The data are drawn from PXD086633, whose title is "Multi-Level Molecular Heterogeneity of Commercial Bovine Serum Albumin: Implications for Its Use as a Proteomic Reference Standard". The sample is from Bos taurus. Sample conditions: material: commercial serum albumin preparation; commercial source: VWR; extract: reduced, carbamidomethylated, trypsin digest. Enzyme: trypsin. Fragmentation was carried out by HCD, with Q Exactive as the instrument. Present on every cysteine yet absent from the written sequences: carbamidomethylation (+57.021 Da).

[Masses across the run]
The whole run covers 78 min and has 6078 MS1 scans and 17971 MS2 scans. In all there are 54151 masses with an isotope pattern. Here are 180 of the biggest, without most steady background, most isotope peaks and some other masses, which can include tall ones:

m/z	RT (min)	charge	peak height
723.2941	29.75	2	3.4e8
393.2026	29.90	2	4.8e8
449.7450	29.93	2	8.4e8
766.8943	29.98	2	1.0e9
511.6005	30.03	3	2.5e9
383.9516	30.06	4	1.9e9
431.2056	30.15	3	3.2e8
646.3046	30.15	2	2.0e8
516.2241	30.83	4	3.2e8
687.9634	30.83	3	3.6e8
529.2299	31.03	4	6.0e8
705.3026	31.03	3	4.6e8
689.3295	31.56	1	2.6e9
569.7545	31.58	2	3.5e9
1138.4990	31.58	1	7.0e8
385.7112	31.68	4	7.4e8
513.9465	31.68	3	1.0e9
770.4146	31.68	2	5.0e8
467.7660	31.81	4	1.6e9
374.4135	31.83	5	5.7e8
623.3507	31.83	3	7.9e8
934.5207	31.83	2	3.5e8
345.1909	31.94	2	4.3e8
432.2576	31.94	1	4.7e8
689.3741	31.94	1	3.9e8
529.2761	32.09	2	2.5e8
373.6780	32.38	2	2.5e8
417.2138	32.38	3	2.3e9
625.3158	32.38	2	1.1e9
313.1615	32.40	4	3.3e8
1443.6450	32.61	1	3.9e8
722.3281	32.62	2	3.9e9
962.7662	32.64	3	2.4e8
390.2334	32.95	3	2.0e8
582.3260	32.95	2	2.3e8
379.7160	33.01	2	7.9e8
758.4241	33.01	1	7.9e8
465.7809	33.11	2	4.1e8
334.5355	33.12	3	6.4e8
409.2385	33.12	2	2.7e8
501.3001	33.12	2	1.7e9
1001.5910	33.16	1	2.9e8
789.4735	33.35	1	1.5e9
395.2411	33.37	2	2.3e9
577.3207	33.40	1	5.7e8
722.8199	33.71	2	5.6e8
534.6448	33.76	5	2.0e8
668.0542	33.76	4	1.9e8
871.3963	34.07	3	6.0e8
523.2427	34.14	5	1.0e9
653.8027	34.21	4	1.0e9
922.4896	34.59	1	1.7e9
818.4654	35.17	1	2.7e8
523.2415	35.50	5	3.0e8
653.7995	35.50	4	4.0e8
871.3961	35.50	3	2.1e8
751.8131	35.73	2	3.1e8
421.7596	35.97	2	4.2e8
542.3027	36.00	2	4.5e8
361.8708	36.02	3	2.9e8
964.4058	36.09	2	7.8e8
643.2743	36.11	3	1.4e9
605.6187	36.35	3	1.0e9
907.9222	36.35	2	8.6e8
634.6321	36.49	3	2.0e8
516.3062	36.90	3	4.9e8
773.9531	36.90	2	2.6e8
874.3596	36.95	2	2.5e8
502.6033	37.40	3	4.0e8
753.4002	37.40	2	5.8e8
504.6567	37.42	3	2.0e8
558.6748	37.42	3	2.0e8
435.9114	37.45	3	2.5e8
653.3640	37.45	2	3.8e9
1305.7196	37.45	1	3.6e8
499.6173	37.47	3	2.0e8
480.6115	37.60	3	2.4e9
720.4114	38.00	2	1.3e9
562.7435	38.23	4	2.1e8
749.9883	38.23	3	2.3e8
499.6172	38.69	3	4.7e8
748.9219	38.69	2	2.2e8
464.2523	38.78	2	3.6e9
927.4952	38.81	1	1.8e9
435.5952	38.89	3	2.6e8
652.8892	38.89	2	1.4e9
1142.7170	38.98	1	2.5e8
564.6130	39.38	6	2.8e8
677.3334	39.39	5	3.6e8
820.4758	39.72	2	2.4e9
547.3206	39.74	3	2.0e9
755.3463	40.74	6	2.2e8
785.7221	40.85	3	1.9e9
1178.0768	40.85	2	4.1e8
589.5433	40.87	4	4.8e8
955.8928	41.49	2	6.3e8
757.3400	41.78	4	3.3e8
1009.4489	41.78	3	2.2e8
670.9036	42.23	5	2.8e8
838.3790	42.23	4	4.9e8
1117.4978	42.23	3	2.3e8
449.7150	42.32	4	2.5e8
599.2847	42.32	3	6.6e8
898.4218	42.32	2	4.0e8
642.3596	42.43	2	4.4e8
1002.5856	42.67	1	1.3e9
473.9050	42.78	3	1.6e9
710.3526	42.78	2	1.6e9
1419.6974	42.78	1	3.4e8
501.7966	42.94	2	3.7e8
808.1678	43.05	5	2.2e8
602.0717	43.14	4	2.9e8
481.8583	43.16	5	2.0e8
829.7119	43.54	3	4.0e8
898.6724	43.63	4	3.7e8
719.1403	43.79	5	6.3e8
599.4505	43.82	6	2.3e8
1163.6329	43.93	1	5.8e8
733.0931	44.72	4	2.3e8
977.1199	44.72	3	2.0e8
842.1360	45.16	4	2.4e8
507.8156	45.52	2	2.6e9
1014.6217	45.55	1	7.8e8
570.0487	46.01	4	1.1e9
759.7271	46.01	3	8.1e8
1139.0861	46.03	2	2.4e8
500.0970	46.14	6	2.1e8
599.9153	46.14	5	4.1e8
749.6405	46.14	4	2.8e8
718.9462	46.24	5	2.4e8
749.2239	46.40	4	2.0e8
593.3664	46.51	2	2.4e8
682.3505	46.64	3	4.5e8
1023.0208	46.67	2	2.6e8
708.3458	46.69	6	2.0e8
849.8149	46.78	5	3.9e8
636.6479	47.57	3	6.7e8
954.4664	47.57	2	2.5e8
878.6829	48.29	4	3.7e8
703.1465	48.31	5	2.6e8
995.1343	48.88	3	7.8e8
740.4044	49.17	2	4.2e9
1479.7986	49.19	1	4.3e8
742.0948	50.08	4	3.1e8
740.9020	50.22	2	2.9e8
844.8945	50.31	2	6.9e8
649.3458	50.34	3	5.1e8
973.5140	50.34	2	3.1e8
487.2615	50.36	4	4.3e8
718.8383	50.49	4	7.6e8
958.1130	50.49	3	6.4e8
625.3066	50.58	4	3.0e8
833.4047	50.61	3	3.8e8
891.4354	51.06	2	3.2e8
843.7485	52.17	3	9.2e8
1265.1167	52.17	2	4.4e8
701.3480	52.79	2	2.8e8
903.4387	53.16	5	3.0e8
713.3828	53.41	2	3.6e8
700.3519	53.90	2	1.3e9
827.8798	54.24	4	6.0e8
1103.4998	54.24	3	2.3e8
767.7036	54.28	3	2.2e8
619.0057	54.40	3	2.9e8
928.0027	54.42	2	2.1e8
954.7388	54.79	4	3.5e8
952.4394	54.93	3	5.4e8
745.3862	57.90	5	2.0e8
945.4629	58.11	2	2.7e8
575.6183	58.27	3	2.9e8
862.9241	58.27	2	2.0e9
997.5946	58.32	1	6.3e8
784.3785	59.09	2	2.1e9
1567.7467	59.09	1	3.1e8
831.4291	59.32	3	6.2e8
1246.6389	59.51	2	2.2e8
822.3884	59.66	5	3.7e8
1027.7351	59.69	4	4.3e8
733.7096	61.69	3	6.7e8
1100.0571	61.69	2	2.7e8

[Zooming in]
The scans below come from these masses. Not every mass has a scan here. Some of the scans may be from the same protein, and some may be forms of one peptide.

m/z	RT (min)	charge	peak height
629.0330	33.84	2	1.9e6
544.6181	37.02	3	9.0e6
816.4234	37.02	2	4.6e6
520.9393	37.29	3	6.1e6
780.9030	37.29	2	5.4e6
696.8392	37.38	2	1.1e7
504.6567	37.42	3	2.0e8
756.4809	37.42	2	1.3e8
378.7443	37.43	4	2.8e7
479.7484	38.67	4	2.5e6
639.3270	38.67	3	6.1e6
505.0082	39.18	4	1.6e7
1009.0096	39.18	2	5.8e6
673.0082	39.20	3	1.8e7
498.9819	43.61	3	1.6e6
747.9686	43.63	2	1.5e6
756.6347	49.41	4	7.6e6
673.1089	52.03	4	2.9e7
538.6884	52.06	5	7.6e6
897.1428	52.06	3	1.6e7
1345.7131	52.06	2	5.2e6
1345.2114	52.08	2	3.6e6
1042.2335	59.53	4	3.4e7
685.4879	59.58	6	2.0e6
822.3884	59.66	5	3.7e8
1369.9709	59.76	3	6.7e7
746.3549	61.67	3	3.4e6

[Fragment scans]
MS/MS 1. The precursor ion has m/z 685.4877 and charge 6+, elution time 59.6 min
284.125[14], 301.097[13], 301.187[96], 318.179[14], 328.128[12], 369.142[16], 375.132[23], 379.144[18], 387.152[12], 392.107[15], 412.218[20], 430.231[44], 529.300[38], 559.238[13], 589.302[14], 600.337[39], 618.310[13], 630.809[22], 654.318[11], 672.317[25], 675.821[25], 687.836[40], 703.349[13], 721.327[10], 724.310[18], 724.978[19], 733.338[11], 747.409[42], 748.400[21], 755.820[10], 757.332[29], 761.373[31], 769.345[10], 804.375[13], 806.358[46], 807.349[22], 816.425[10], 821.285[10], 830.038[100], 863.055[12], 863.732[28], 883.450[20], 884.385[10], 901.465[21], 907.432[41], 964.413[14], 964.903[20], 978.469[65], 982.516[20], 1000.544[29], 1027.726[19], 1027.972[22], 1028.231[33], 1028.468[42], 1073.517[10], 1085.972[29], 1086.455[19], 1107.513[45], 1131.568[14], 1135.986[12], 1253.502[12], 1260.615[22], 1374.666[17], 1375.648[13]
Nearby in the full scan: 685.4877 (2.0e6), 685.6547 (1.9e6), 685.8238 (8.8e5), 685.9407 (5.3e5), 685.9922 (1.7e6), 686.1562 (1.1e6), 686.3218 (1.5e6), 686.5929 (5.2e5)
Top candidate: ATEEQLKTVMENFVAFVDKCCAADDKEACFAVEGPK
Confidence in the match: very strong, 99%
Peak labels:
284.125[14] b3-H2O, 301.097[13] ?, 301.187[96] y3, 318.179[14] ?, 328.128[12] ?, 369.142[16] int. EEQ-H2O, 375.132[23] int. MEN, 379.144[18] int. ACF, 387.152[12] int. EEQ, 392.107[15] int. CCA, 412.218[20] y4-H2O, 430.231[44] y4, 529.300[38] y5, 559.238[13] b5, 589.302[14] ?, 600.337[39] y6, 618.310[13] y11 2+, 630.809[22] b11 2+, 654.318[11] b6-H2O, 672.317[25] b6, 675.821[25] y12 2+, 687.836[40] b12 2+, 703.349[13] ?, 721.327[10] ?, 724.310[18] y19 3+, 724.978[19] ?, 733.338[11] y13 2+, 747.409[42] y7, 748.400[21] ?, 755.820[10] ?, 757.332[29] y20 3+, 761.373[31] b13 2+, 769.345[10] ?, 804.375[13] y15 2+, 806.358[46] y21 3+, 807.349[22] ?, 816.425[10] ?, 821.285[10] ?, 830.038[100] y22 3+, 863.055[12] y23 3+, 863.732[28] ?, 883.450[20] b8-H2O, 884.385[10] y16 2+, 901.465[21] b8, 907.432[41] y8, 964.413[14] y17 2+, 964.903[20] ?, 978.469[65] y9, 982.516[20] b9-H2O, 1000.544[29] b9, 1027.726[19] precursor 4+, 1027.972[22] precursor 4+ isotope, 1028.231[33] precursor 4+ 2nd isotope, 1028.468[42] y18 2+, 1073.517[10] ?, 1085.972[29] y19 2+, 1086.455[19] ?, 1107.513[45] y10, 1131.568[14] b10, 1135.986[12] ?, 1253.502[12] ?, 1260.615[22] b11, 1374.666[17] b12, 1375.648[13] ?

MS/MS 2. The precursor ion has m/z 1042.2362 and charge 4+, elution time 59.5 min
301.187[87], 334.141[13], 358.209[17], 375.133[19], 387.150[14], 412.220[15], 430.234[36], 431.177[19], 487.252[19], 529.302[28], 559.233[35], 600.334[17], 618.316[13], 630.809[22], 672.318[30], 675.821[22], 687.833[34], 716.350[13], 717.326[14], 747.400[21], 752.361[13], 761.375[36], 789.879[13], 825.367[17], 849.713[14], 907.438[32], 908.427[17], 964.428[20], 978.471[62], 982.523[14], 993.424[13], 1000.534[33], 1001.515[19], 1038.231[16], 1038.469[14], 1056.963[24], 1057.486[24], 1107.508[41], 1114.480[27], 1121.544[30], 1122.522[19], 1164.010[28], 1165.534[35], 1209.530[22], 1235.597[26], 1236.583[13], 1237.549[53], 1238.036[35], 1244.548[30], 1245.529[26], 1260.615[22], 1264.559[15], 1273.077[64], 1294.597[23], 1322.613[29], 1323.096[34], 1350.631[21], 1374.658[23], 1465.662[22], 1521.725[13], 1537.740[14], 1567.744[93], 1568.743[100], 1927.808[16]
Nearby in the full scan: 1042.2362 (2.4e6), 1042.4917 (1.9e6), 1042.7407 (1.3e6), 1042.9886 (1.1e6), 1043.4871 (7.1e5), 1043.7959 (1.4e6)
Relative to scan 1, the neutral mass is about 58.03 Da heavier. Shared peaks include that scan's y5, y6, y7, y8, y9, y10, y11 2+ and y12 2+.
Top candidate: ATEEQLKTVM[Oxidation]ENFVAFVDK[Acetyl]CCAADDKEACFAVEGPK
Confidence in the match: weak, 60%
Alternative assignments: ATEEQLK[Acetyl]TVM[Oxidation]ENFVAFVDKCCAADDKEACFAVEGPK (very weak, 30%)
Same sequence; the site is what is uncertain.
Peak labels for the leading candidate:
301.187[87] y3, 334.141[13] ?, 358.209[17] ?, 375.133[19] ?, 387.150[14] int. EEQ, 412.220[15] y4-H2O, 430.234[36] y4, 431.177[19] b4, 487.252[19] ?, 529.302[28] y5, 559.233[35] b5, 600.334[17] y6, 618.316[13] y11 2+, 630.809[22] ?, 672.318[30] b6, 675.821[22] y12 2+, 687.833[34] ?, 716.350[13] ?, 717.326[14] ?, 747.400[21] y7, 752.361[13] ?, 761.375[36] ?, 789.879[13] ?, 825.367[17] ?, 849.713[14] ?, 907.438[32] y8, 908.427[17] ?, 964.428[20] ?, 978.471[62] y9, 982.523[14] b9-H2O, 993.424[13] ?, 1000.534[33] b9, 1001.515[19] ?, 1038.231[16] ?, 1038.469[14] ?, 1056.963[24] ?, 1057.486[24] ?, 1107.508[41] y10, 1114.480[27] ?, 1121.544[30] ?, 1122.522[19] ?, 1164.010[28] ?, 1165.534[35] y30 3+, 1209.530[22] ?, 1235.597[26] y11, 1236.583[13] ?, 1237.549[53] ?, 1238.036[35] ?, 1244.548[30] ?, 1245.529[26] ?, 1260.615[22] ?, 1264.559[15] ?, 1273.077[64] ?, 1294.597[23] ?, 1322.613[29] ?, 1323.096[34] ?, 1350.631[21] y12, 1374.658[23] ?, 1465.662[22] y13, 1521.725[13] ?, 1537.740[14] b13, 1567.744[93] ?, 1568.743[100] ?, 1927.808[16] y17

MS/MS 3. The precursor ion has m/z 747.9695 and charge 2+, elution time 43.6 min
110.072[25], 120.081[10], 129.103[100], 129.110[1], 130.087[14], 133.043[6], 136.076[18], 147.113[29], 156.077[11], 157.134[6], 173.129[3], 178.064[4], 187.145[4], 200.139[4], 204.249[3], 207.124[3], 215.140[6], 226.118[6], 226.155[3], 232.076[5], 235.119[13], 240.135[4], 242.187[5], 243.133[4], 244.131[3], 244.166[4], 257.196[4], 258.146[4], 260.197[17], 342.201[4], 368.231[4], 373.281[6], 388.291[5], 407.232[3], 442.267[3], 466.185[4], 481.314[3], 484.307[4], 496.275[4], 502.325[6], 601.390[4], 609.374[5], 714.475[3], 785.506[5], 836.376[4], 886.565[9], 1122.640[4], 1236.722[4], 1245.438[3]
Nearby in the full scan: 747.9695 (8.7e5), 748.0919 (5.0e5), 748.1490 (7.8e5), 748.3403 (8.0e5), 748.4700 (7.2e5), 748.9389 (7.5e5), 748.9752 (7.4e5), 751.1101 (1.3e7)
Top candidate: [Gln->pyro-Glu]-QIKKQTALVELLK
Confidence in the match: very strong, 99%
Peak labels:
110.072[25] ?, 120.081[10] ?, 129.103[100] y1-H2O, 129.110[1] ?, 130.087[14] y1-NH3, 133.043[6] ?, 136.076[18] ?, 147.113[29] y1, 156.077[11] ?, 157.134[6] ?, 173.129[3] ?, 178.064[4] ?, 187.145[4] ?, 200.139[4] ?, 204.249[3] ?, 207.124[3] ?, 215.140[6] ?, 226.118[6] ?, 226.155[3] ?, 232.076[5] ?, 235.119[13] ?, 240.135[4] ?, 242.187[5] y2-H2O, 243.133[4] ?, 244.131[3] ?, 244.166[4] ?, 257.196[4] ?, 258.146[4] ?, 260.197[17] y2, 342.201[4] int. LVE, 368.231[4] ?, 373.281[6] y3, 388.291[5] ?, 407.232[3] ?, 442.267[3] ?, 466.185[4] ?, 481.314[3] b4, 484.307[4] ?, 496.275[4] ?, 502.325[6] y4, 601.390[4] y5, 609.374[5] b5, 714.475[3] y6, 785.506[5] ?, 836.376[4] ?, 886.565[9] y8, 1122.640[4] ?, 1236.722[4] ?, 1245.438[3] ?

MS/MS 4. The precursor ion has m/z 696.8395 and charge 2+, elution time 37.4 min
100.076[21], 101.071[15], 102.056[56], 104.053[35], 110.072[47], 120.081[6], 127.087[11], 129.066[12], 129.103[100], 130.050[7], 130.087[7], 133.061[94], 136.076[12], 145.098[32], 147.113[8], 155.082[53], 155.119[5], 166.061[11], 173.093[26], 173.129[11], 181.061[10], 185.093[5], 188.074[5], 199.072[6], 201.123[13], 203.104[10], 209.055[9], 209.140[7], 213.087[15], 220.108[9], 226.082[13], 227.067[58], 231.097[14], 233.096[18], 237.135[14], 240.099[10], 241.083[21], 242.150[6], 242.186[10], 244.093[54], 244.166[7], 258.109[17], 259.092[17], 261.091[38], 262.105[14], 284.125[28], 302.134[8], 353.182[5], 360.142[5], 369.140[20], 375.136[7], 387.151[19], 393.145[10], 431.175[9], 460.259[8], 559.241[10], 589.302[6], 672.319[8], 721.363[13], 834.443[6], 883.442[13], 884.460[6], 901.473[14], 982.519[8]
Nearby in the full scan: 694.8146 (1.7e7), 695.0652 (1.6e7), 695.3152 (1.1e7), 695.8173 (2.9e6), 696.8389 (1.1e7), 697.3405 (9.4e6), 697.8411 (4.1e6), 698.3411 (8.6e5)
Against scan 1, this peptide measures about 2715.22 Da lighter. The peaks in common include that scan's b5, b6 and b8.
Top candidate: ATEEQLKTVMEN
Confidence in the match: very strong, 99%
Peak labels:
100.076[21] ?, 101.071[15] imm. Q, 102.056[56] imm. E, 104.053[35] imm. M, 110.072[47] ?, 120.081[6] ?, 127.087[11] ?, 129.066[12] ?, 129.103[100] ?, 130.050[7] ?, 130.087[7] ?, 133.061[94] y1, 136.076[12] ?, 145.098[32] a2, 147.113[8] ?, 155.082[53] b2-H2O, 155.119[5] ?, 166.061[11] ?, 173.093[26] b2, 173.129[11] ?, 181.061[10] ?, 185.093[5] ?, 188.074[5] ?, 199.072[6] ?, 201.123[13] ?, 203.104[10] ?, 209.055[9] ?, 209.140[7] ?, 213.087[15] ?, 220.108[9] ?, 226.082[13] ?, 227.067[58] ?, 231.097[14] ?, 233.096[18] ?, 237.135[14] ?, 240.099[10] ?, 241.083[21] ?, 242.150[6] ?, 242.186[10] ?, 244.093[54] y2-H2O, 244.166[7] ?, 258.109[17] ?, 259.092[17] ?, 261.091[38] ?, 262.105[14] y2, 284.125[28] b3-H2O, 302.134[8] b3, 353.182[5] ?, 360.142[5] int. TEE, 369.140[20] int. EEQ-H2O, 375.136[7] y3-H2O, 387.151[19] int. EEQ, 393.145[10] y3, 431.175[9] b4, 460.259[8] int. KTVM, 559.241[10] b5, 589.302[6] ?, 672.319[8] b6, 721.363[13] y6, 834.443[6] y7, 883.442[13] b8-H2O, 884.460[6] ?, 901.473[14] b8, 982.519[8] b9-H2O

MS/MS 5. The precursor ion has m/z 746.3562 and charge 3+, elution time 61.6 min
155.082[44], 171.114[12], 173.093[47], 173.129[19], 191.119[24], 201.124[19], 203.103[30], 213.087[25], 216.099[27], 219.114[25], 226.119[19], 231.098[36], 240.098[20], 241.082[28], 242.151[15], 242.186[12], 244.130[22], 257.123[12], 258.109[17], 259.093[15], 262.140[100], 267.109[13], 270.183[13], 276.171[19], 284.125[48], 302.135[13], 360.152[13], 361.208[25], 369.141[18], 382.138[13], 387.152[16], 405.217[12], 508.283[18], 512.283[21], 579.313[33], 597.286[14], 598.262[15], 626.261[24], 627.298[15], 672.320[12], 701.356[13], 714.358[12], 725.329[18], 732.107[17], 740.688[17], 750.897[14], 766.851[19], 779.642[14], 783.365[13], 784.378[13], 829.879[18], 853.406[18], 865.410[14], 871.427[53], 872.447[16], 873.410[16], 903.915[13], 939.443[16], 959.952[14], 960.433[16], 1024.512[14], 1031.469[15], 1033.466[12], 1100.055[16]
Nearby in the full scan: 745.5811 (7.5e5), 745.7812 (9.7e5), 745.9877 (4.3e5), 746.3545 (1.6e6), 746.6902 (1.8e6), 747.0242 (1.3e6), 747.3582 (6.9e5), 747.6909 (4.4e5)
Top candidate: ATEEQLKTVMENFVAFVDK + a potassium ion in place of a proton (+37.956 Da) (site open)
Confidence in the match: weak, 40%
Peak labels:
155.082[44] b2-H2O, 171.114[12] ?, 173.093[47] b2, 173.129[19] ?, 191.119[24] ?, 201.124[19] ?, 203.103[30] ?, 213.087[25] ?, 216.099[27] ?, 219.114[25] ?, 226.119[19] ?, 231.098[36] ?, 240.098[20] ?, 241.082[28] ?, 242.151[15] ?, 242.186[12] ?, 244.130[22] y2-H2O, 257.123[12] ?, 258.109[17] ?, 259.093[15] ?, 262.140[100] y2, 267.109[13] ?, 270.183[13] ?, 276.171[19] ?, 284.125[48] b3-H2O, 302.135[13] b3, 360.152[13] ?, 361.208[25] y3, 369.141[18] int. EEQ-H2O, 382.138[13] ?, 387.152[16] int. EEQ, 405.217[12] ?, 508.283[18] y4, 512.283[21] ?, 579.313[33] y5, 597.286[14] ?, 598.262[15] ?, 626.261[24] ?, 627.298[15] ?, 672.320[12] b6, 701.356[13] ?, 714.358[12] ?, 725.329[18] ?, 732.107[17] ?, 740.688[17] precursor-NH3 3+, 750.897[14] ?, 766.851[19] ?, 779.642[14] ?, 783.365[13] ?, 784.378[13] ?, 829.879[18] b14 2+, 853.406[18] ?, 865.410[14] ?, 871.427[53] ?, 872.447[16] ?, 873.410[16] ?, 903.915[13] ?, 939.443[16] ?, 959.952[14] y16-NH3 2+, 960.433[16] ?, 1024.512[14] ?, 1031.469[15] ?, 1033.466[12] ?, 1100.055[16] ?

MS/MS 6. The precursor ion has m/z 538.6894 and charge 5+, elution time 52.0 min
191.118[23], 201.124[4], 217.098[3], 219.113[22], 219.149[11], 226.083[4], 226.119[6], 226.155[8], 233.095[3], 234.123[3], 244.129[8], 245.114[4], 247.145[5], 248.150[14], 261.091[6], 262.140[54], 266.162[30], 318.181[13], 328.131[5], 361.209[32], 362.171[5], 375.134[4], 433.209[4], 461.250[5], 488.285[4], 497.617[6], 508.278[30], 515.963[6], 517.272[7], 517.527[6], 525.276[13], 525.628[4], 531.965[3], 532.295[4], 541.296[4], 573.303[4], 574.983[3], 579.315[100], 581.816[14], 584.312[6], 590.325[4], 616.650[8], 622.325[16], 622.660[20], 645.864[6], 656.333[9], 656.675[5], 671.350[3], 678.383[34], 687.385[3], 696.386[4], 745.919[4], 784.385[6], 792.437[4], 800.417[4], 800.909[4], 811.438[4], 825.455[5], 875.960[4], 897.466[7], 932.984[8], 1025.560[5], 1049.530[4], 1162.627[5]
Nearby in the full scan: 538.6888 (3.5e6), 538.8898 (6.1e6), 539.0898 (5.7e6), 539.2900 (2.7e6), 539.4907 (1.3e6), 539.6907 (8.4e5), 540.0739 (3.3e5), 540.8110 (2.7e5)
Top candidate: HKPKATEEQLKTVMENFVAFVDK
Confidence in the match: very strong, 99%
Peak labels:
191.118[23] int. AF-CO, 201.124[4] int. TV, 217.098[3] ?, 219.113[22] int. AF, 219.149[11] int. FV-CO, 226.083[4] ?, 226.119[6] ?, 226.155[8] int. KP, 233.095[3] int. ME-CO, 234.123[3] ?, 244.129[8] y2-H2O, 245.114[4] y2-NH3, 247.145[5] int. FV, 248.150[14] b2-H2O, 261.091[6] int. ME, 262.140[54] y2, 266.162[30] b2, 318.181[13] int. FVA, 328.131[5] ?, 361.209[32] y3, 362.171[5] int. FVD, 375.134[4] int. MEN, 433.209[4] int. AFVD, 461.250[5] b8 2+, 488.285[4] ?, 497.617[6] b13 3+, 508.278[30] y4, 515.963[6] ?, 517.272[7] ?, 517.527[6] ?, 525.276[13] b9 2+, 525.628[4] ?, 531.965[3] ?, 532.295[4] ?, 541.296[4] b14 3+, 573.303[4] b10-NH3 2+, 574.983[3] ?, 579.315[100] y5, 581.816[14] b10 2+, 584.312[6] b15 3+, 590.325[4] ?, 616.650[8] ?, 622.325[16] b16 3+, 622.660[20] b16 3+ isotope, 645.864[6] b11 2+, 656.333[9] ?, 656.675[5] ?, 671.350[3] b17 3+, 678.383[34] y6, 687.385[3] b12-H2O 2+, 696.386[4] b12 2+, 745.919[4] b13 2+, 784.385[6] ?, 792.437[4] b7, 800.417[4] ?, 800.909[4] ?, 811.438[4] b14 2+, 825.455[5] y7, 875.960[4] b15 2+, 897.466[7] ?, 932.984[8] b16 2+, 1025.560[5] ?, 1049.530[4] b9, 1162.627[5] b10

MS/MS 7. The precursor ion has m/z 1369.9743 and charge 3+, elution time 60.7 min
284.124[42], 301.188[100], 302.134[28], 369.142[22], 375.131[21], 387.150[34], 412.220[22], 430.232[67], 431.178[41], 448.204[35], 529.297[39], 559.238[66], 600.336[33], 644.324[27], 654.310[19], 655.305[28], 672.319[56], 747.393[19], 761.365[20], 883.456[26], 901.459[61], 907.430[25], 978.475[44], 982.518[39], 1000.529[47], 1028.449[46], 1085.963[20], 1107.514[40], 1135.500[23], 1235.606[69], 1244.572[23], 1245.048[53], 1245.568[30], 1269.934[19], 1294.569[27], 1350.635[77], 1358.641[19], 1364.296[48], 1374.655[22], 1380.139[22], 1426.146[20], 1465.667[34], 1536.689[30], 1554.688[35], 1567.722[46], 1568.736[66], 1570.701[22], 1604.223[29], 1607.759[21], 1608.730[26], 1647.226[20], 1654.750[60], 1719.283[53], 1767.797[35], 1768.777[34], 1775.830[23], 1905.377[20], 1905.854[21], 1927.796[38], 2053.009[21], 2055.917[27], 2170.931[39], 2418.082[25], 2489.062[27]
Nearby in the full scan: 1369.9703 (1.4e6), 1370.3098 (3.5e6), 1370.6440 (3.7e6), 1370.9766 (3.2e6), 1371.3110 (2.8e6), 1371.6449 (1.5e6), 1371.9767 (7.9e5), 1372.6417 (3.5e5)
The same neutral mass as scan 1, in a different charge state. The peaks in common include scan 1's y5, y6, y7, y8, y9, y10, y18 2+ and y19 2+.
Top candidate: ATEEQLKTVMENFVAFVDKCCAADDKEACFAVEGPK
Confidence in the match: very strong, 99%
Peak labels:
284.124[42] b3-H2O, 301.188[100] y3, 302.134[28] b3, 369.142[22] int. EEQ-H2O, 375.131[21] int. MEN, 387.150[34] int. EEQ, 412.220[22] y4-H2O, 430.232[67] y4, 431.178[41] b4, 448.204[35] ?, 529.297[39] y5, 559.238[66] b5, 600.336[33] y6, 644.324[27] a6, 654.310[19] b6-H2O, 655.305[28] b6-NH3, 672.319[56] b6, 747.393[19] y7, 761.365[20] b13 2+, 883.456[26] b8-H2O, 901.459[61] b8, 907.430[25] y8, 978.475[44] y9, 982.518[39] b9-H2O, 1000.529[47] b9, 1028.449[46] y18 2+, 1085.963[20] y19 2+, 1107.514[40] y10, 1135.500[23] y20 2+, 1235.606[69] y11, 1244.572[23] y22 2+, 1245.048[53] ?, 1245.568[30] ?, 1269.934[19] ?, 1294.569[27] ?, 1350.635[77] y12, 1358.641[19] y24-H2O 2+, 1364.296[48] precursor-NH3 3+, 1374.655[22] b12, 1380.139[22] ?, 1426.146[20] ?, 1465.667[34] y13, 1536.689[30] y14, 1554.688[35] y27 2+, 1567.722[46] ?, 1568.736[66] ?, 1570.701[22] ?, 1604.223[29] y28 2+, 1607.759[21] y15, 1608.730[26] ?, 1647.226[20] ?, 1654.750[60] y29 2+, 1719.283[53] ?, 1767.797[35] y16, 1768.777[34] ?, 1775.830[23] ?, 1905.377[20] ?, 1905.854[21] ?, 1927.796[38] y17, 2053.009[21] b18, 2055.917[27] y18, 2170.931[39] y19, 2418.082[25] ?, 2489.062[27] ?

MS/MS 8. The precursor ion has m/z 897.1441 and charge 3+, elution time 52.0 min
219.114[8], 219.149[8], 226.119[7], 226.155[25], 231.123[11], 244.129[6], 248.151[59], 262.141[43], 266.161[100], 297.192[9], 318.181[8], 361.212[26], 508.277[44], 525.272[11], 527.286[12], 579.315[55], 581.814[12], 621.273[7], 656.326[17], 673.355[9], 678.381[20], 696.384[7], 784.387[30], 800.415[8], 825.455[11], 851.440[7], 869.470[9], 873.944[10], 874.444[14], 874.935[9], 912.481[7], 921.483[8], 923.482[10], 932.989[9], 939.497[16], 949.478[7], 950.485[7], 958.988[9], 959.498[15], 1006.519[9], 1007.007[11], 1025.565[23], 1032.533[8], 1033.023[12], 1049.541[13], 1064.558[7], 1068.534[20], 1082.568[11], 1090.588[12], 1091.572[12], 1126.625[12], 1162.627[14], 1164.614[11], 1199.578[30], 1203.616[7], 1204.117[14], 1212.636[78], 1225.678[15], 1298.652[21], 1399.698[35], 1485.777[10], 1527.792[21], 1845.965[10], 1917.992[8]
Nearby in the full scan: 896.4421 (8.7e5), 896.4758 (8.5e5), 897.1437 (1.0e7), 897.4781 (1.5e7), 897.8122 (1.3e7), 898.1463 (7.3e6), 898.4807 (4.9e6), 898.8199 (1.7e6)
Same neutral mass as scan 6, in a different charge state and at about the same time. Recurring here: that scan's b12 2+, b16 2+, y2, y3, y4, y5, y6 and y7.
Top candidate: HKPKATEEQLKTVMENFVAFVDK
Confidence in the match: very strong, 99%
Peak labels:
219.114[8] int. AF, 219.149[8] ?, 226.119[7] ?, 226.155[25] int. KP, 231.123[11] ?, 244.129[6] y2-H2O, 248.151[59] b2-H2O, 262.141[43] y2, 266.161[100] b2, 297.192[9] int. PKA, 318.181[8] int. FVA, 361.212[26] y3, 508.277[44] y4, 525.272[11] b9 2+, 527.286[12] int. PKATE, 579.315[55] y5, 581.814[12] b10 2+, 621.273[7] ?, 656.326[17] int. PKATEE, 673.355[9] ?, 678.381[20] y6, 696.384[7] b12 2+, 784.387[30] ?, 800.415[8] ?, 825.455[11] y7, 851.440[7] ?, 869.470[9] ?, 873.944[10] ?, 874.444[14] ?, 874.935[9] ?, 912.481[7] ?, 921.483[8] b8, 923.482[10] ?, 932.989[9] b16 2+, 939.497[16] y8, 949.478[7] ?, 950.485[7] ?, 958.988[9] ?, 959.498[15] ?, 1006.519[9] b17 2+, 1007.007[11] ?, 1025.565[23] ?, 1032.533[8] ?, 1033.023[12] ?, 1049.541[13] b9, 1064.558[7] ?, 1068.534[20] y9, 1082.568[11] b19-H2O 2+, 1090.588[12] ?, 1091.572[12] b19 2+, 1126.625[12] ?, 1162.627[14] b10, 1164.614[11] ?, 1199.578[30] y10, 1203.616[7] y21-H2O 2+, 1204.117[14] y21-NH3 2+, 1212.636[78] y21 2+, 1225.678[15] ?, 1298.652[21] y11, 1399.698[35] y12, 1485.777[10] ?, 1527.792[21] y13, 1845.965[10] ?, 1917.992[8] ?

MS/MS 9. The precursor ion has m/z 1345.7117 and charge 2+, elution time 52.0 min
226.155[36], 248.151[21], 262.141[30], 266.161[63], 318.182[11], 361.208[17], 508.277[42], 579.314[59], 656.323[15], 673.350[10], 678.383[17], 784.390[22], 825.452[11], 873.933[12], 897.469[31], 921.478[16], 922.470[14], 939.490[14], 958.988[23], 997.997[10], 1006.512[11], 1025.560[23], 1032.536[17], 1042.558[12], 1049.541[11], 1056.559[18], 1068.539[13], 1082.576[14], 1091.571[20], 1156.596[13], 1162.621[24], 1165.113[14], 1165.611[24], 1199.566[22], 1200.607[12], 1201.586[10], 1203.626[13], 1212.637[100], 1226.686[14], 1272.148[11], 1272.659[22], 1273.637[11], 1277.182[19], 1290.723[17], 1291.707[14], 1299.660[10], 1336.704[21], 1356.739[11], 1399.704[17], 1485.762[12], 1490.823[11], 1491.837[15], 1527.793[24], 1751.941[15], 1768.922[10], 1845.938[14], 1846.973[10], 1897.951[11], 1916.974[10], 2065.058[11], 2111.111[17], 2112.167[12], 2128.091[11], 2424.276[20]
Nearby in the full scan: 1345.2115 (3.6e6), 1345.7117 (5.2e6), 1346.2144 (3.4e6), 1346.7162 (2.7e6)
Top candidate: HKPKATEEQLKTVMENFVAFVDK isolated at M+1
Confidence in the match: very strong, 99%
Peak labels:
226.155[36] int. KP, 248.151[21] b2-H2O, 262.141[30] y2, 266.161[63] b2, 318.182[11] int. FVA, 361.208[17] y3, 508.277[42] y4, 579.314[59] y5, 656.323[15] int. PKATEE, 673.350[10] ?, 678.383[17] y6, 784.390[22] ?, 825.452[11] y7, 873.933[12] ?, 897.469[31] ?, 921.478[16] b8, 922.470[14] y8-NH3, 939.490[14] y8, 958.988[23] ?, 997.997[10] b17-NH3 2+, 1006.512[11] b17 2+, 1025.560[23] ?, 1032.536[17] ?, 1042.558[12] ?, 1049.541[11] b9, 1056.559[18] ?, 1068.539[13] y9, 1082.576[14] b19-H2O 2+, 1091.571[20] b19 2+, 1156.596[13] b20-NH3 2+, 1162.621[24] b10, 1165.113[14] b20 2+, 1165.611[24] b20 2+ isotope, 1199.566[22] y10, 1200.607[12] ?, 1201.586[10] ?, 1203.626[13] y21-H2O 2+, 1212.637[100] y21 2+, 1226.686[14] ?, 1272.148[11] b22 2+, 1272.659[22] b22 2+ isotope, 1273.637[11] ?, 1277.182[19] ?, 1290.723[17] b11, 1291.707[14] ?, 1299.660[10] ?, 1336.704[21] precursor-NH3 2+, 1356.739[11] ?, 1399.704[17] y12, 1485.762[12] ?, 1490.823[11] b13, 1491.837[15] b13 isotope, 1527.793[24] y13, 1751.941[15] ?, 1768.922[10] y15, 1845.938[14] ?, 1846.973[10] b16-H2O, 1897.951[11] y16, 1916.974[10] ?, 2065.058[11] ?, 2111.111[17] b18, 2112.167[12] ?, 2128.091[11] y18, 2424.276[20] y21

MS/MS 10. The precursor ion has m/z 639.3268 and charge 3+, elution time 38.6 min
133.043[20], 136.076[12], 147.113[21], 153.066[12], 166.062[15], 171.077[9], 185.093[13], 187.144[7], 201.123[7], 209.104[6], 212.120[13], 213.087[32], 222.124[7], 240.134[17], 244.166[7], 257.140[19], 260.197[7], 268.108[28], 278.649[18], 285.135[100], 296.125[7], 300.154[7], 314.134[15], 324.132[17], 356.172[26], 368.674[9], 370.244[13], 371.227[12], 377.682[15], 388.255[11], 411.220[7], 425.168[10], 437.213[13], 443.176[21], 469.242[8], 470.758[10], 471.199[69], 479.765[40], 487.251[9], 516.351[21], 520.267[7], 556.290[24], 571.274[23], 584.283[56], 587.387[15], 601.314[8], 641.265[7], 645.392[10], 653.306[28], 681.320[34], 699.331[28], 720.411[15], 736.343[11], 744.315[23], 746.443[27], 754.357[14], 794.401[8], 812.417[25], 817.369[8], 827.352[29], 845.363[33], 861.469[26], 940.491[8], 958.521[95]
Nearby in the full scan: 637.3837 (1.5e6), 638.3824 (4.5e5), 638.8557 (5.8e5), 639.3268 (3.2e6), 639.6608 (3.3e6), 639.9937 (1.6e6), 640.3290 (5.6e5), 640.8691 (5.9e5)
Top candidate: FHADICTLPDTEKQIK
Confidence in the match: very strong, 99%
Peak labels:
133.043[20] imm. C(cam), 136.076[12] ?, 147.113[21] y1, 153.066[12] ?, 166.062[15] ?, 171.077[9] ?, 185.093[13] int. PD-CO, 187.144[7] ?, 201.123[7] ?, 209.104[6] int. HA, 212.120[13] ?, 213.087[32] int. PD, 222.124[7] ?, 240.134[17] ?, 244.166[7] ?, 257.140[19] a2, 260.197[7] y2, 268.108[28] ?, 278.649[18] ?, 285.135[100] b2, 296.125[7] int. PDT-H2O, 300.154[7] int. ADI, 314.134[15] int. PDT, 324.132[17] int. HAD, 356.172[26] b3, 368.674[9] ?, 370.244[13] y3-H2O, 371.227[12] y3-NH3, 377.682[15] ?, 388.255[11] y3, 411.220[7] ?, 425.168[10] ?, 437.213[13] int. HADI, 443.176[21] int. PDTE, 469.242[8] ?, 470.758[10] y8-H2O 2+, 471.199[69] b4, 479.765[40] y8 2+, 487.251[9] int. TEKQ, 516.351[21] y4, 520.267[7] ?, 556.290[24] a5, 571.274[23] int. PDTEK, 584.283[56] b5, 587.387[15] ?, 601.314[8] ?, 641.265[7] ?, 645.392[10] y5, 653.306[28] ?, 681.320[34] ?, 699.331[28] int. PDTEKQ, 720.411[15] ?, 736.343[11] ?, 744.315[23] b6, 746.443[27] y6, 754.357[14] ?, 794.401[8] ?, 812.417[25] ?, 817.369[8] a7, 827.352[29] b7-H2O, 845.363[33] b7, 861.469[26] y7, 940.491[8] ?, 958.521[95] y8

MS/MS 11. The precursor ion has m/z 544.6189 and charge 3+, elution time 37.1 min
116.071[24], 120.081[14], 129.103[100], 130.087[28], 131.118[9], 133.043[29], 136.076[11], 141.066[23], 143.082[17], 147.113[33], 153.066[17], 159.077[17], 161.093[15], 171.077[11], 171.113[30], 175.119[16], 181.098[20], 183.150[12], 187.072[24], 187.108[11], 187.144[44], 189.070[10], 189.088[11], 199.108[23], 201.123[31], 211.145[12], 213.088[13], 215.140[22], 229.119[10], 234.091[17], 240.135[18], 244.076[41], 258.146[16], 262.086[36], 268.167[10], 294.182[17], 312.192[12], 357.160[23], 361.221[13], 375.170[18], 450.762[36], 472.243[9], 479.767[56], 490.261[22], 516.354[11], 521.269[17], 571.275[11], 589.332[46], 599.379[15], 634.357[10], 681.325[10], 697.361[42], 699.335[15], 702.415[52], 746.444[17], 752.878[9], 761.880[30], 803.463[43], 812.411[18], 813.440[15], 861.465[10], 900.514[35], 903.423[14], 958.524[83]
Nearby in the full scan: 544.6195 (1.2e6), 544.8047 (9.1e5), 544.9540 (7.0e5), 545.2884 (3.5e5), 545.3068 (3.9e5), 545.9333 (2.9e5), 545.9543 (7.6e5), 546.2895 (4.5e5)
Compared with scan 10, this peptide measures about 284.12 Da lighter. Recurring here: that scan's y1, y4, y6, y7, y8 and y8 2+. Moved by the same mass: scan 10's b4 to 187.072 (b2 here).
Top candidate: ADICTLPDTEKQIK
Confidence in the match: strong, 90%
Peak labels:
116.071[24] ?, 120.081[14] ?, 129.103[100] y1-H2O, 130.087[28] y1-NH3, 131.118[9] ?, 133.043[29] imm. C(cam), 136.076[11] ?, 141.066[23] ?, 143.082[17] ?, 147.113[33] y1, 153.066[17] ?, 159.077[17] a2, 161.093[15] ?, 171.077[11] ?, 171.113[30] ?, 175.119[16] ?, 181.098[20] ?, 183.150[12] ?, 187.072[24] b2, 187.108[11] ?, 187.144[44] ?, 189.070[10] ?, 189.088[11] ?, 199.108[23] ?, 201.123[31] ?, 211.145[12] ?, 213.088[13] ?, 215.140[22] ?, 229.119[10] ?, 234.091[17] ?, 240.135[18] ?, 244.076[41] ?, 258.146[16] ?, 262.086[36] ?, 268.167[10] ?, 294.182[17] ?, 312.192[12] ?, 357.160[23] ?, 361.221[13] ?, 375.170[18] ?, 450.762[36] ?, 472.243[9] ?, 479.767[56] y8 2+, 490.261[22] ?, 516.354[11] y4, 521.269[17] ?, 571.275[11] ?, 589.332[46] ?, 599.379[15] ?, 634.357[10] ?, 681.325[10] ?, 697.361[42] ?, 699.335[15] ?, 702.415[52] ?, 746.444[17] y6, 752.878[9] ?, 761.880[30] ?, 803.463[43] ?, 812.411[18] ?, 813.440[15] ?, 861.465[10] y7, 900.514[35] ?, 903.423[14] ?, 958.524[83] y8

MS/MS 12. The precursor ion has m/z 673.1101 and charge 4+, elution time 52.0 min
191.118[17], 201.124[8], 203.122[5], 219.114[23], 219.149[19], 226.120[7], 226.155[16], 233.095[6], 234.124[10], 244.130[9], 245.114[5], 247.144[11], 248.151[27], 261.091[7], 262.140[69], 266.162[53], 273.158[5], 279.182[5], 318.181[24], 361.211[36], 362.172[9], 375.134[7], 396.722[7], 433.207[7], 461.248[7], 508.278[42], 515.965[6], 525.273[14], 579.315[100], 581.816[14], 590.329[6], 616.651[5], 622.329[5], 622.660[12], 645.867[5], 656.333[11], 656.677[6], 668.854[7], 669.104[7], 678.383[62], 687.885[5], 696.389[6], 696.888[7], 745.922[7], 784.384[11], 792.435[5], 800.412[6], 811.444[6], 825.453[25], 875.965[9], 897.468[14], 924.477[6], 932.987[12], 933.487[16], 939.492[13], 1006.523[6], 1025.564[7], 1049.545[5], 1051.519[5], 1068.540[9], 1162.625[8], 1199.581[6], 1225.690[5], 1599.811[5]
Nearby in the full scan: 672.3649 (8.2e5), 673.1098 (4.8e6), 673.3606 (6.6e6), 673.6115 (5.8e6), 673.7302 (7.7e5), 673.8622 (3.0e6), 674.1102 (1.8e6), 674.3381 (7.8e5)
The same neutral mass as scan 6, in a different charge state and at about the same time. Shared peaks include that scan's b16 2+, b16 3+, y2, y3, y4, y5, y6 and y7.
Top candidate: HKPKATEEQLKTVMENFVAFVDK
Confidence in the match: very strong, 99%
Peak labels:
191.118[17] int. AF-CO, 201.124[8] int. TV, 203.122[5] ?, 219.114[23] int. AF, 219.149[19] int. FV-CO, 226.120[7] ?, 226.155[16] int. KP, 233.095[6] int. ME-CO, 234.124[10] ?, 244.130[9] y2-H2O, 245.114[5] y2-NH3, 247.144[11] int. FV, 248.151[27] b2-H2O, 261.091[7] int. ME, 262.140[69] y2, 266.162[53] b2, 273.158[5] ?, 279.182[5] ?, 318.181[24] int. FVA, 361.211[36] y3, 362.172[9] int. FVD, 375.134[7] int. MEN, 396.722[7] b7 2+, 433.207[7] int. AFVD, 461.248[7] b8 2+, 508.278[42] y4, 515.965[6] ?, 525.273[14] b9 2+, 579.315[100] y5, 581.816[14] b10 2+, 590.329[6] ?, 616.651[5] ?, 622.329[5] b16 3+, 622.660[12] b16 3+ isotope, 645.867[5] b11 2+, 656.333[11] ?, 656.677[6] ?, 668.854[7] precursor-NH3 4+, 669.104[7] precursor-NH3 4+ isotope, 678.383[62] y6, 687.885[5] ?, 696.389[6] b12 2+, 696.888[7] b12 2+ isotope, 745.922[7] b13 2+, 784.384[11] ?, 792.435[5] b7, 800.412[6] ?, 811.444[6] b14 2+, 825.453[25] y7, 875.965[9] b15 2+, 897.468[14] ?, 924.477[6] b16-NH3 2+, 932.987[12] b16 2+, 933.487[16] b16 2+ isotope, 939.492[13] y8, 1006.523[6] b17 2+, 1025.564[7] ?, 1049.545[5] b9, 1051.519[5] y9-NH3, 1068.540[9] y9, 1162.625[8] b10, 1199.581[6] y10, 1225.690[5] ?, 1599.811[5] ?

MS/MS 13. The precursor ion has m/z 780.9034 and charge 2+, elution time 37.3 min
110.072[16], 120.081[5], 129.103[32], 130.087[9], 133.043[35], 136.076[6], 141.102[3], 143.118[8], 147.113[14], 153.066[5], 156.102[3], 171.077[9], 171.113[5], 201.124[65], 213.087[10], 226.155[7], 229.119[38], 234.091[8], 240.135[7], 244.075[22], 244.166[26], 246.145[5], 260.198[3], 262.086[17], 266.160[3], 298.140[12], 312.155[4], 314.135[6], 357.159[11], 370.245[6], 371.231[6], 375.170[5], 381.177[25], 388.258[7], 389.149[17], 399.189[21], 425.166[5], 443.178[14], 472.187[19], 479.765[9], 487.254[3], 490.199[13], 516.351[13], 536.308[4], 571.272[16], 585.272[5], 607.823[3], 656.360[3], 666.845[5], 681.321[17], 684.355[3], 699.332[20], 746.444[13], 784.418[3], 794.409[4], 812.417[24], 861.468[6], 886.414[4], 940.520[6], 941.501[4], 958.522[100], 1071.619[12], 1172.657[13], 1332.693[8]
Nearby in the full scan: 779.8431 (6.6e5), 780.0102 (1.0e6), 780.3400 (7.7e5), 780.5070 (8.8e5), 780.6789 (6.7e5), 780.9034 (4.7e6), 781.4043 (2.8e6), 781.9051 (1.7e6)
Against scan 11, the neutral mass is about 71.04 Da lighter. Recurring here: scan 11's y1, y4, y6, y7, y8 and y8 2+.
Top candidate: DICTLPDTEKQIK
Confidence in the match: very strong, 99%
Peak labels:
110.072[16] ?, 120.081[5] ?, 129.103[32] y1-H2O, 130.087[9] y1-NH3, 133.043[35] imm. C(cam), 136.076[6] ?, 141.102[3] ?, 143.118[8] ?, 147.113[14] y1, 153.066[5] ?, 156.102[3] ?, 171.077[9] ?, 171.113[5] ?, 201.124[65] a2, 213.087[10] int. PD, 226.155[7] ?, 229.119[38] b2, 234.091[8] int. CT-CO, 240.135[7] ?, 244.075[22] int. CT-H2O, 244.166[26] ?, 246.145[5] ?, 260.198[3] y2, 262.086[17] int. CT, 266.160[3] ?, 298.140[12] ?, 312.155[4] ?, 314.135[6] int. PDT, 357.159[11] int. ICT-H2O, 370.245[6] y3-H2O, 371.231[6] y3-NH3, 375.170[5] int. ICT, 381.177[25] ?, 388.258[7] y3, 389.149[17] b3, 399.189[21] ?, 425.166[5] ?, 443.178[14] int. PDTE, 472.187[19] b4-H2O, 479.765[9] y8 2+, 487.254[3] int. TEKQ, 490.199[13] b4, 516.351[13] y4, 536.308[4] y9 2+, 571.272[16] int. PDTEK, 585.272[5] b5-H2O, 607.823[3] ?, 656.360[3] ?, 666.845[5] y11 2+, 681.321[17] ?, 684.355[3] ?, 699.332[20] b12-NH3 2+, 746.444[13] y6, 784.418[3] ?, 794.409[4] ?, 812.417[24] ?, 861.468[6] y7, 886.414[4] ?, 940.520[6] y8-H2O, 941.501[4] y8-NH3, 958.522[100] y8, 1071.619[12] y9, 1172.657[13] y10, 1332.693[8] y11

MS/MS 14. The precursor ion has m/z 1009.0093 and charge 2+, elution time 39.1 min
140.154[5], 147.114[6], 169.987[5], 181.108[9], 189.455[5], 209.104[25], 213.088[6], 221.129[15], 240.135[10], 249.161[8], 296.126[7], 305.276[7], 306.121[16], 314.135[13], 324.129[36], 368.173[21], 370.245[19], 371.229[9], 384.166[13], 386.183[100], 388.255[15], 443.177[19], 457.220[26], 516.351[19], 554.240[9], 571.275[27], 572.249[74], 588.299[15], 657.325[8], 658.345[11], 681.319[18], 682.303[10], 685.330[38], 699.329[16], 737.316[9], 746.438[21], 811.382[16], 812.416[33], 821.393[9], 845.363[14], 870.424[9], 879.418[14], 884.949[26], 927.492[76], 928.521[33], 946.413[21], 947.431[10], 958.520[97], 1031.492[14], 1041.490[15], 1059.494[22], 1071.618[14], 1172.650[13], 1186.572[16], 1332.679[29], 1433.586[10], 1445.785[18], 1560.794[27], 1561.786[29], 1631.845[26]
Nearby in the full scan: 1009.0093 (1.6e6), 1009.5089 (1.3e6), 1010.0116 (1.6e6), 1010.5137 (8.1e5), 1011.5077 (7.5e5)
Against scan 10, the neutral mass is about 101.05 Da heavier. Recurring here: that scan's y1, y3, y4, y6 and y8. Moved by the same mass: that scan's b2 to 386.183 (b3 here), b3 to 457.220 (b4 here), b4 to 572.249 (b5 here), b5 to 685.330 (b6 here), b6 to 845.363 (b7 here).
Top candidate: TFHADICTLPDTEKQIK
Confidence in the match: very strong, 99%
Peak labels:
140.154[5] ?, 147.114[6] y1, 169.987[5] ?, 181.108[9] int. HA-CO, 189.455[5] ?, 209.104[25] int. HA, 213.088[6] int. PD, 221.129[15] a2, 240.135[10] ?, 249.161[8] ?, 296.126[7] int. PDT-H2O, 305.276[7] ?, 306.121[16] ?, 314.135[13] int. PDT, 324.129[36] int. HAD, 368.173[21] b3-H2O, 370.245[19] y3-H2O, 371.229[9] y3-NH3, 384.166[13] ?, 386.183[100] b3, 388.255[15] y3, 443.177[19] int. PDTE, 457.220[26] b4, 516.351[19] y4, 554.240[9] b5-H2O, 571.275[27] int. PDTEK, 572.249[74] b5, 588.299[15] ?, 657.325[8] ?, 658.345[11] ?, 681.319[18] ?, 682.303[10] ?, 685.330[38] b6, 699.329[16] int. PDTEKQ, 737.316[9] ?, 746.438[21] y6, 811.382[16] ?, 812.416[33] ?, 821.393[9] ?, 845.363[14] b7, 870.424[9] ?, 879.418[14] b15 2+, 884.949[26] y15 2+, 927.492[76] ?, 928.521[33] ?, 946.413[21] b8, 947.431[10] ?, 958.520[97] y8, 1031.492[14] a9, 1041.490[15] b9-H2O, 1059.494[22] b9, 1071.618[14] y9, 1172.650[13] y10, 1186.572[16] ?, 1332.679[29] y11, 1433.586[10] ?, 1445.785[18] y12, 1560.794[27] y13, 1561.786[29] y13 isotope, 1631.845[26] y14

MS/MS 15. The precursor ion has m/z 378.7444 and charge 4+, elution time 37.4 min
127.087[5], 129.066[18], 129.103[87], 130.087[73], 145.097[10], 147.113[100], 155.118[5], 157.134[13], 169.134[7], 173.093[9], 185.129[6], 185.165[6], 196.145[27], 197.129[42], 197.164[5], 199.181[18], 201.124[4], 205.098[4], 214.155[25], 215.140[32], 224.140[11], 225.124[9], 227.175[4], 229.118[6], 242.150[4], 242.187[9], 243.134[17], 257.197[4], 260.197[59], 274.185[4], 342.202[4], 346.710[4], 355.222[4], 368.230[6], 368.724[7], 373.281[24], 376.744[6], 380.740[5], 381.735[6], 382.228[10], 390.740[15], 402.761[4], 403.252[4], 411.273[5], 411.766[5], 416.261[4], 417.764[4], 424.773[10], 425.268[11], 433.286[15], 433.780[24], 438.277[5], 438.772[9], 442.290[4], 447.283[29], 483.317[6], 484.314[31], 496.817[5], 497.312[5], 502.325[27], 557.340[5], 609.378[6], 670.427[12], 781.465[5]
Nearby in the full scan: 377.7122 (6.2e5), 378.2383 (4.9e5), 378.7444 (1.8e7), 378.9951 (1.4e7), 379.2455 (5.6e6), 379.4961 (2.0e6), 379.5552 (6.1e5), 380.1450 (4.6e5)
Against scan 3, this peptide measures about 17.02 Da heavier. Recurring here: that scan's y1, y2, y3 and y4.
Top candidate: QIKKQTALVELLK
Confidence in the match: strong, 90%
Peak labels:
127.087[5] ?, 129.066[18] ?, 129.103[87] y1-H2O, 130.087[73] y1-NH3, 145.097[10] int. TA-CO, 147.113[100] y1, 155.118[5] ?, 157.134[13] int. AL-CO, 169.134[7] ?, 173.093[9] int. TA, 185.129[6] int. AL, 185.165[6] ?, 196.145[27] ?, 197.129[42] ?, 197.164[5] ?, 199.181[18] int. LL-CO, 201.124[4] int. VE-CO, 205.098[4] ?, 214.155[25] a2, 215.140[32] int. EL-CO, 224.140[11] b2-H2O, 225.124[9] b2-NH3, 227.175[4] int. LL, 229.118[6] int. VE, 242.150[4] b2, 242.187[9] y2-H2O, 243.134[17] int. EL, 257.197[4] int. KK, 260.197[59] y2, 274.185[4] ?, 342.202[4] int. LVE, 346.710[4] ?, 355.222[4] b6-H2O 2+, 368.230[6] ?, 368.724[7] ?, 373.281[24] y3, 376.744[6] ?, 380.740[5] ?, 381.735[6] ?, 382.228[10] ?, 390.740[15] b7-H2O 2+, 402.761[4] ?, 403.252[4] ?, 411.273[5] ?, 411.766[5] ?, 416.261[4] ?, 417.764[4] ?, 424.773[10] ?, 425.268[11] ?, 433.286[15] ?, 433.780[24] ?, 438.277[5] ?, 438.772[9] ?, 442.290[4] ?, 447.283[29] b8-H2O 2+, 483.317[6] ?, 484.314[31] y4-H2O, 496.817[5] b9-H2O 2+, 497.312[5] b9-NH3 2+, 502.325[27] y4, 557.340[5] ?, 609.378[6] b5-NH3, 670.427[12] ?, 781.465[5] b7-NH3

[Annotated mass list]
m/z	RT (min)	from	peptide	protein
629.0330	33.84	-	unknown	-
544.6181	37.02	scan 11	ADICTLPDTEKQIK	ALB
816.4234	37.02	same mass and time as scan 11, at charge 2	ADICTLPDTEKQIK	ALB
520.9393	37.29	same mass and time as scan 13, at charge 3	DICTLPDTEKQIK	ALB
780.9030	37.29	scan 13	DICTLPDTEKQIK	ALB
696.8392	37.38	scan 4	ATEEQLKTVMEN	ALB
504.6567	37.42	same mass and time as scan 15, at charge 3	QIKKQTALVELLK	ALB
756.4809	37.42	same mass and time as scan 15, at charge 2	QIKKQTALVELLK	ALB
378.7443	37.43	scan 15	QIKKQTALVELLK	ALB
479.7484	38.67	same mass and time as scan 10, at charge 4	FHADICTLPDTEKQIK	ALB
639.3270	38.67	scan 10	FHADICTLPDTEKQIK	ALB
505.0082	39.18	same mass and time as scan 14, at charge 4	TFHADICTLPDTEKQIK	ALB
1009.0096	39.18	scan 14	TFHADICTLPDTEKQIK	ALB
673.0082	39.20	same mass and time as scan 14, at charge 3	TFHADICTLPDTEKQIK	ALB
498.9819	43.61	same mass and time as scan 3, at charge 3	[Gln->pyro-Glu]-QIKKQTALVELLK	ALB
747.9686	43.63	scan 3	[Gln->pyro-Glu]-QIKKQTALVELLK	ALB
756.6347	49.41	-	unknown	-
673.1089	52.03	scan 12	HKPKATEEQLKTVMENFVAFVDK	ALB
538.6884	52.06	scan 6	HKPKATEEQLKTVMENFVAFVDK	ALB
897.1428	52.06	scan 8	HKPKATEEQLKTVMENFVAFVDK	ALB
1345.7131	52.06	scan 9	HKPKATEEQLKTVMENFVAFVDK isolated at M+1	ALB
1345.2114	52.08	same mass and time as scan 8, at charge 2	HKPKATEEQLKTVMENFVAFVDK	ALB
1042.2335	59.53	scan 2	ATEEQLKTVM[Oxidation]ENFVAFVDK[Acetyl]CCAADDKEACFAVEGPK (site uncertain)	ALB
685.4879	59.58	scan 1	ATEEQLKTVMENFVAFVDKCCAADDKEACFAVEGPK	ALB
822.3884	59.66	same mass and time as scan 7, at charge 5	ATEEQLKTVMENFVAFVDKCCAADDKEACFAVEGPK	ALB
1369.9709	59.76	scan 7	ATEEQLKTVMENFVAFVDKCCAADDKEACFAVEGPK	ALB
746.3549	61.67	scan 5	ATEEQLKTVMENFVAFVDK with a potassium ion in place of a proton (+37.956 Da) (unlocalised) (only a guess)	ALB, if the peptide is right

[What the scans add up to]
- Scans 1, 2, 3, 4, 6, 7, 8, 9, 10, 11, 12, 13, 14 and 15: 8 peptides of Albumin (ALB, P02769). These scans cover residues 531-597 of its 607 residues. Scan 5 may belong here too.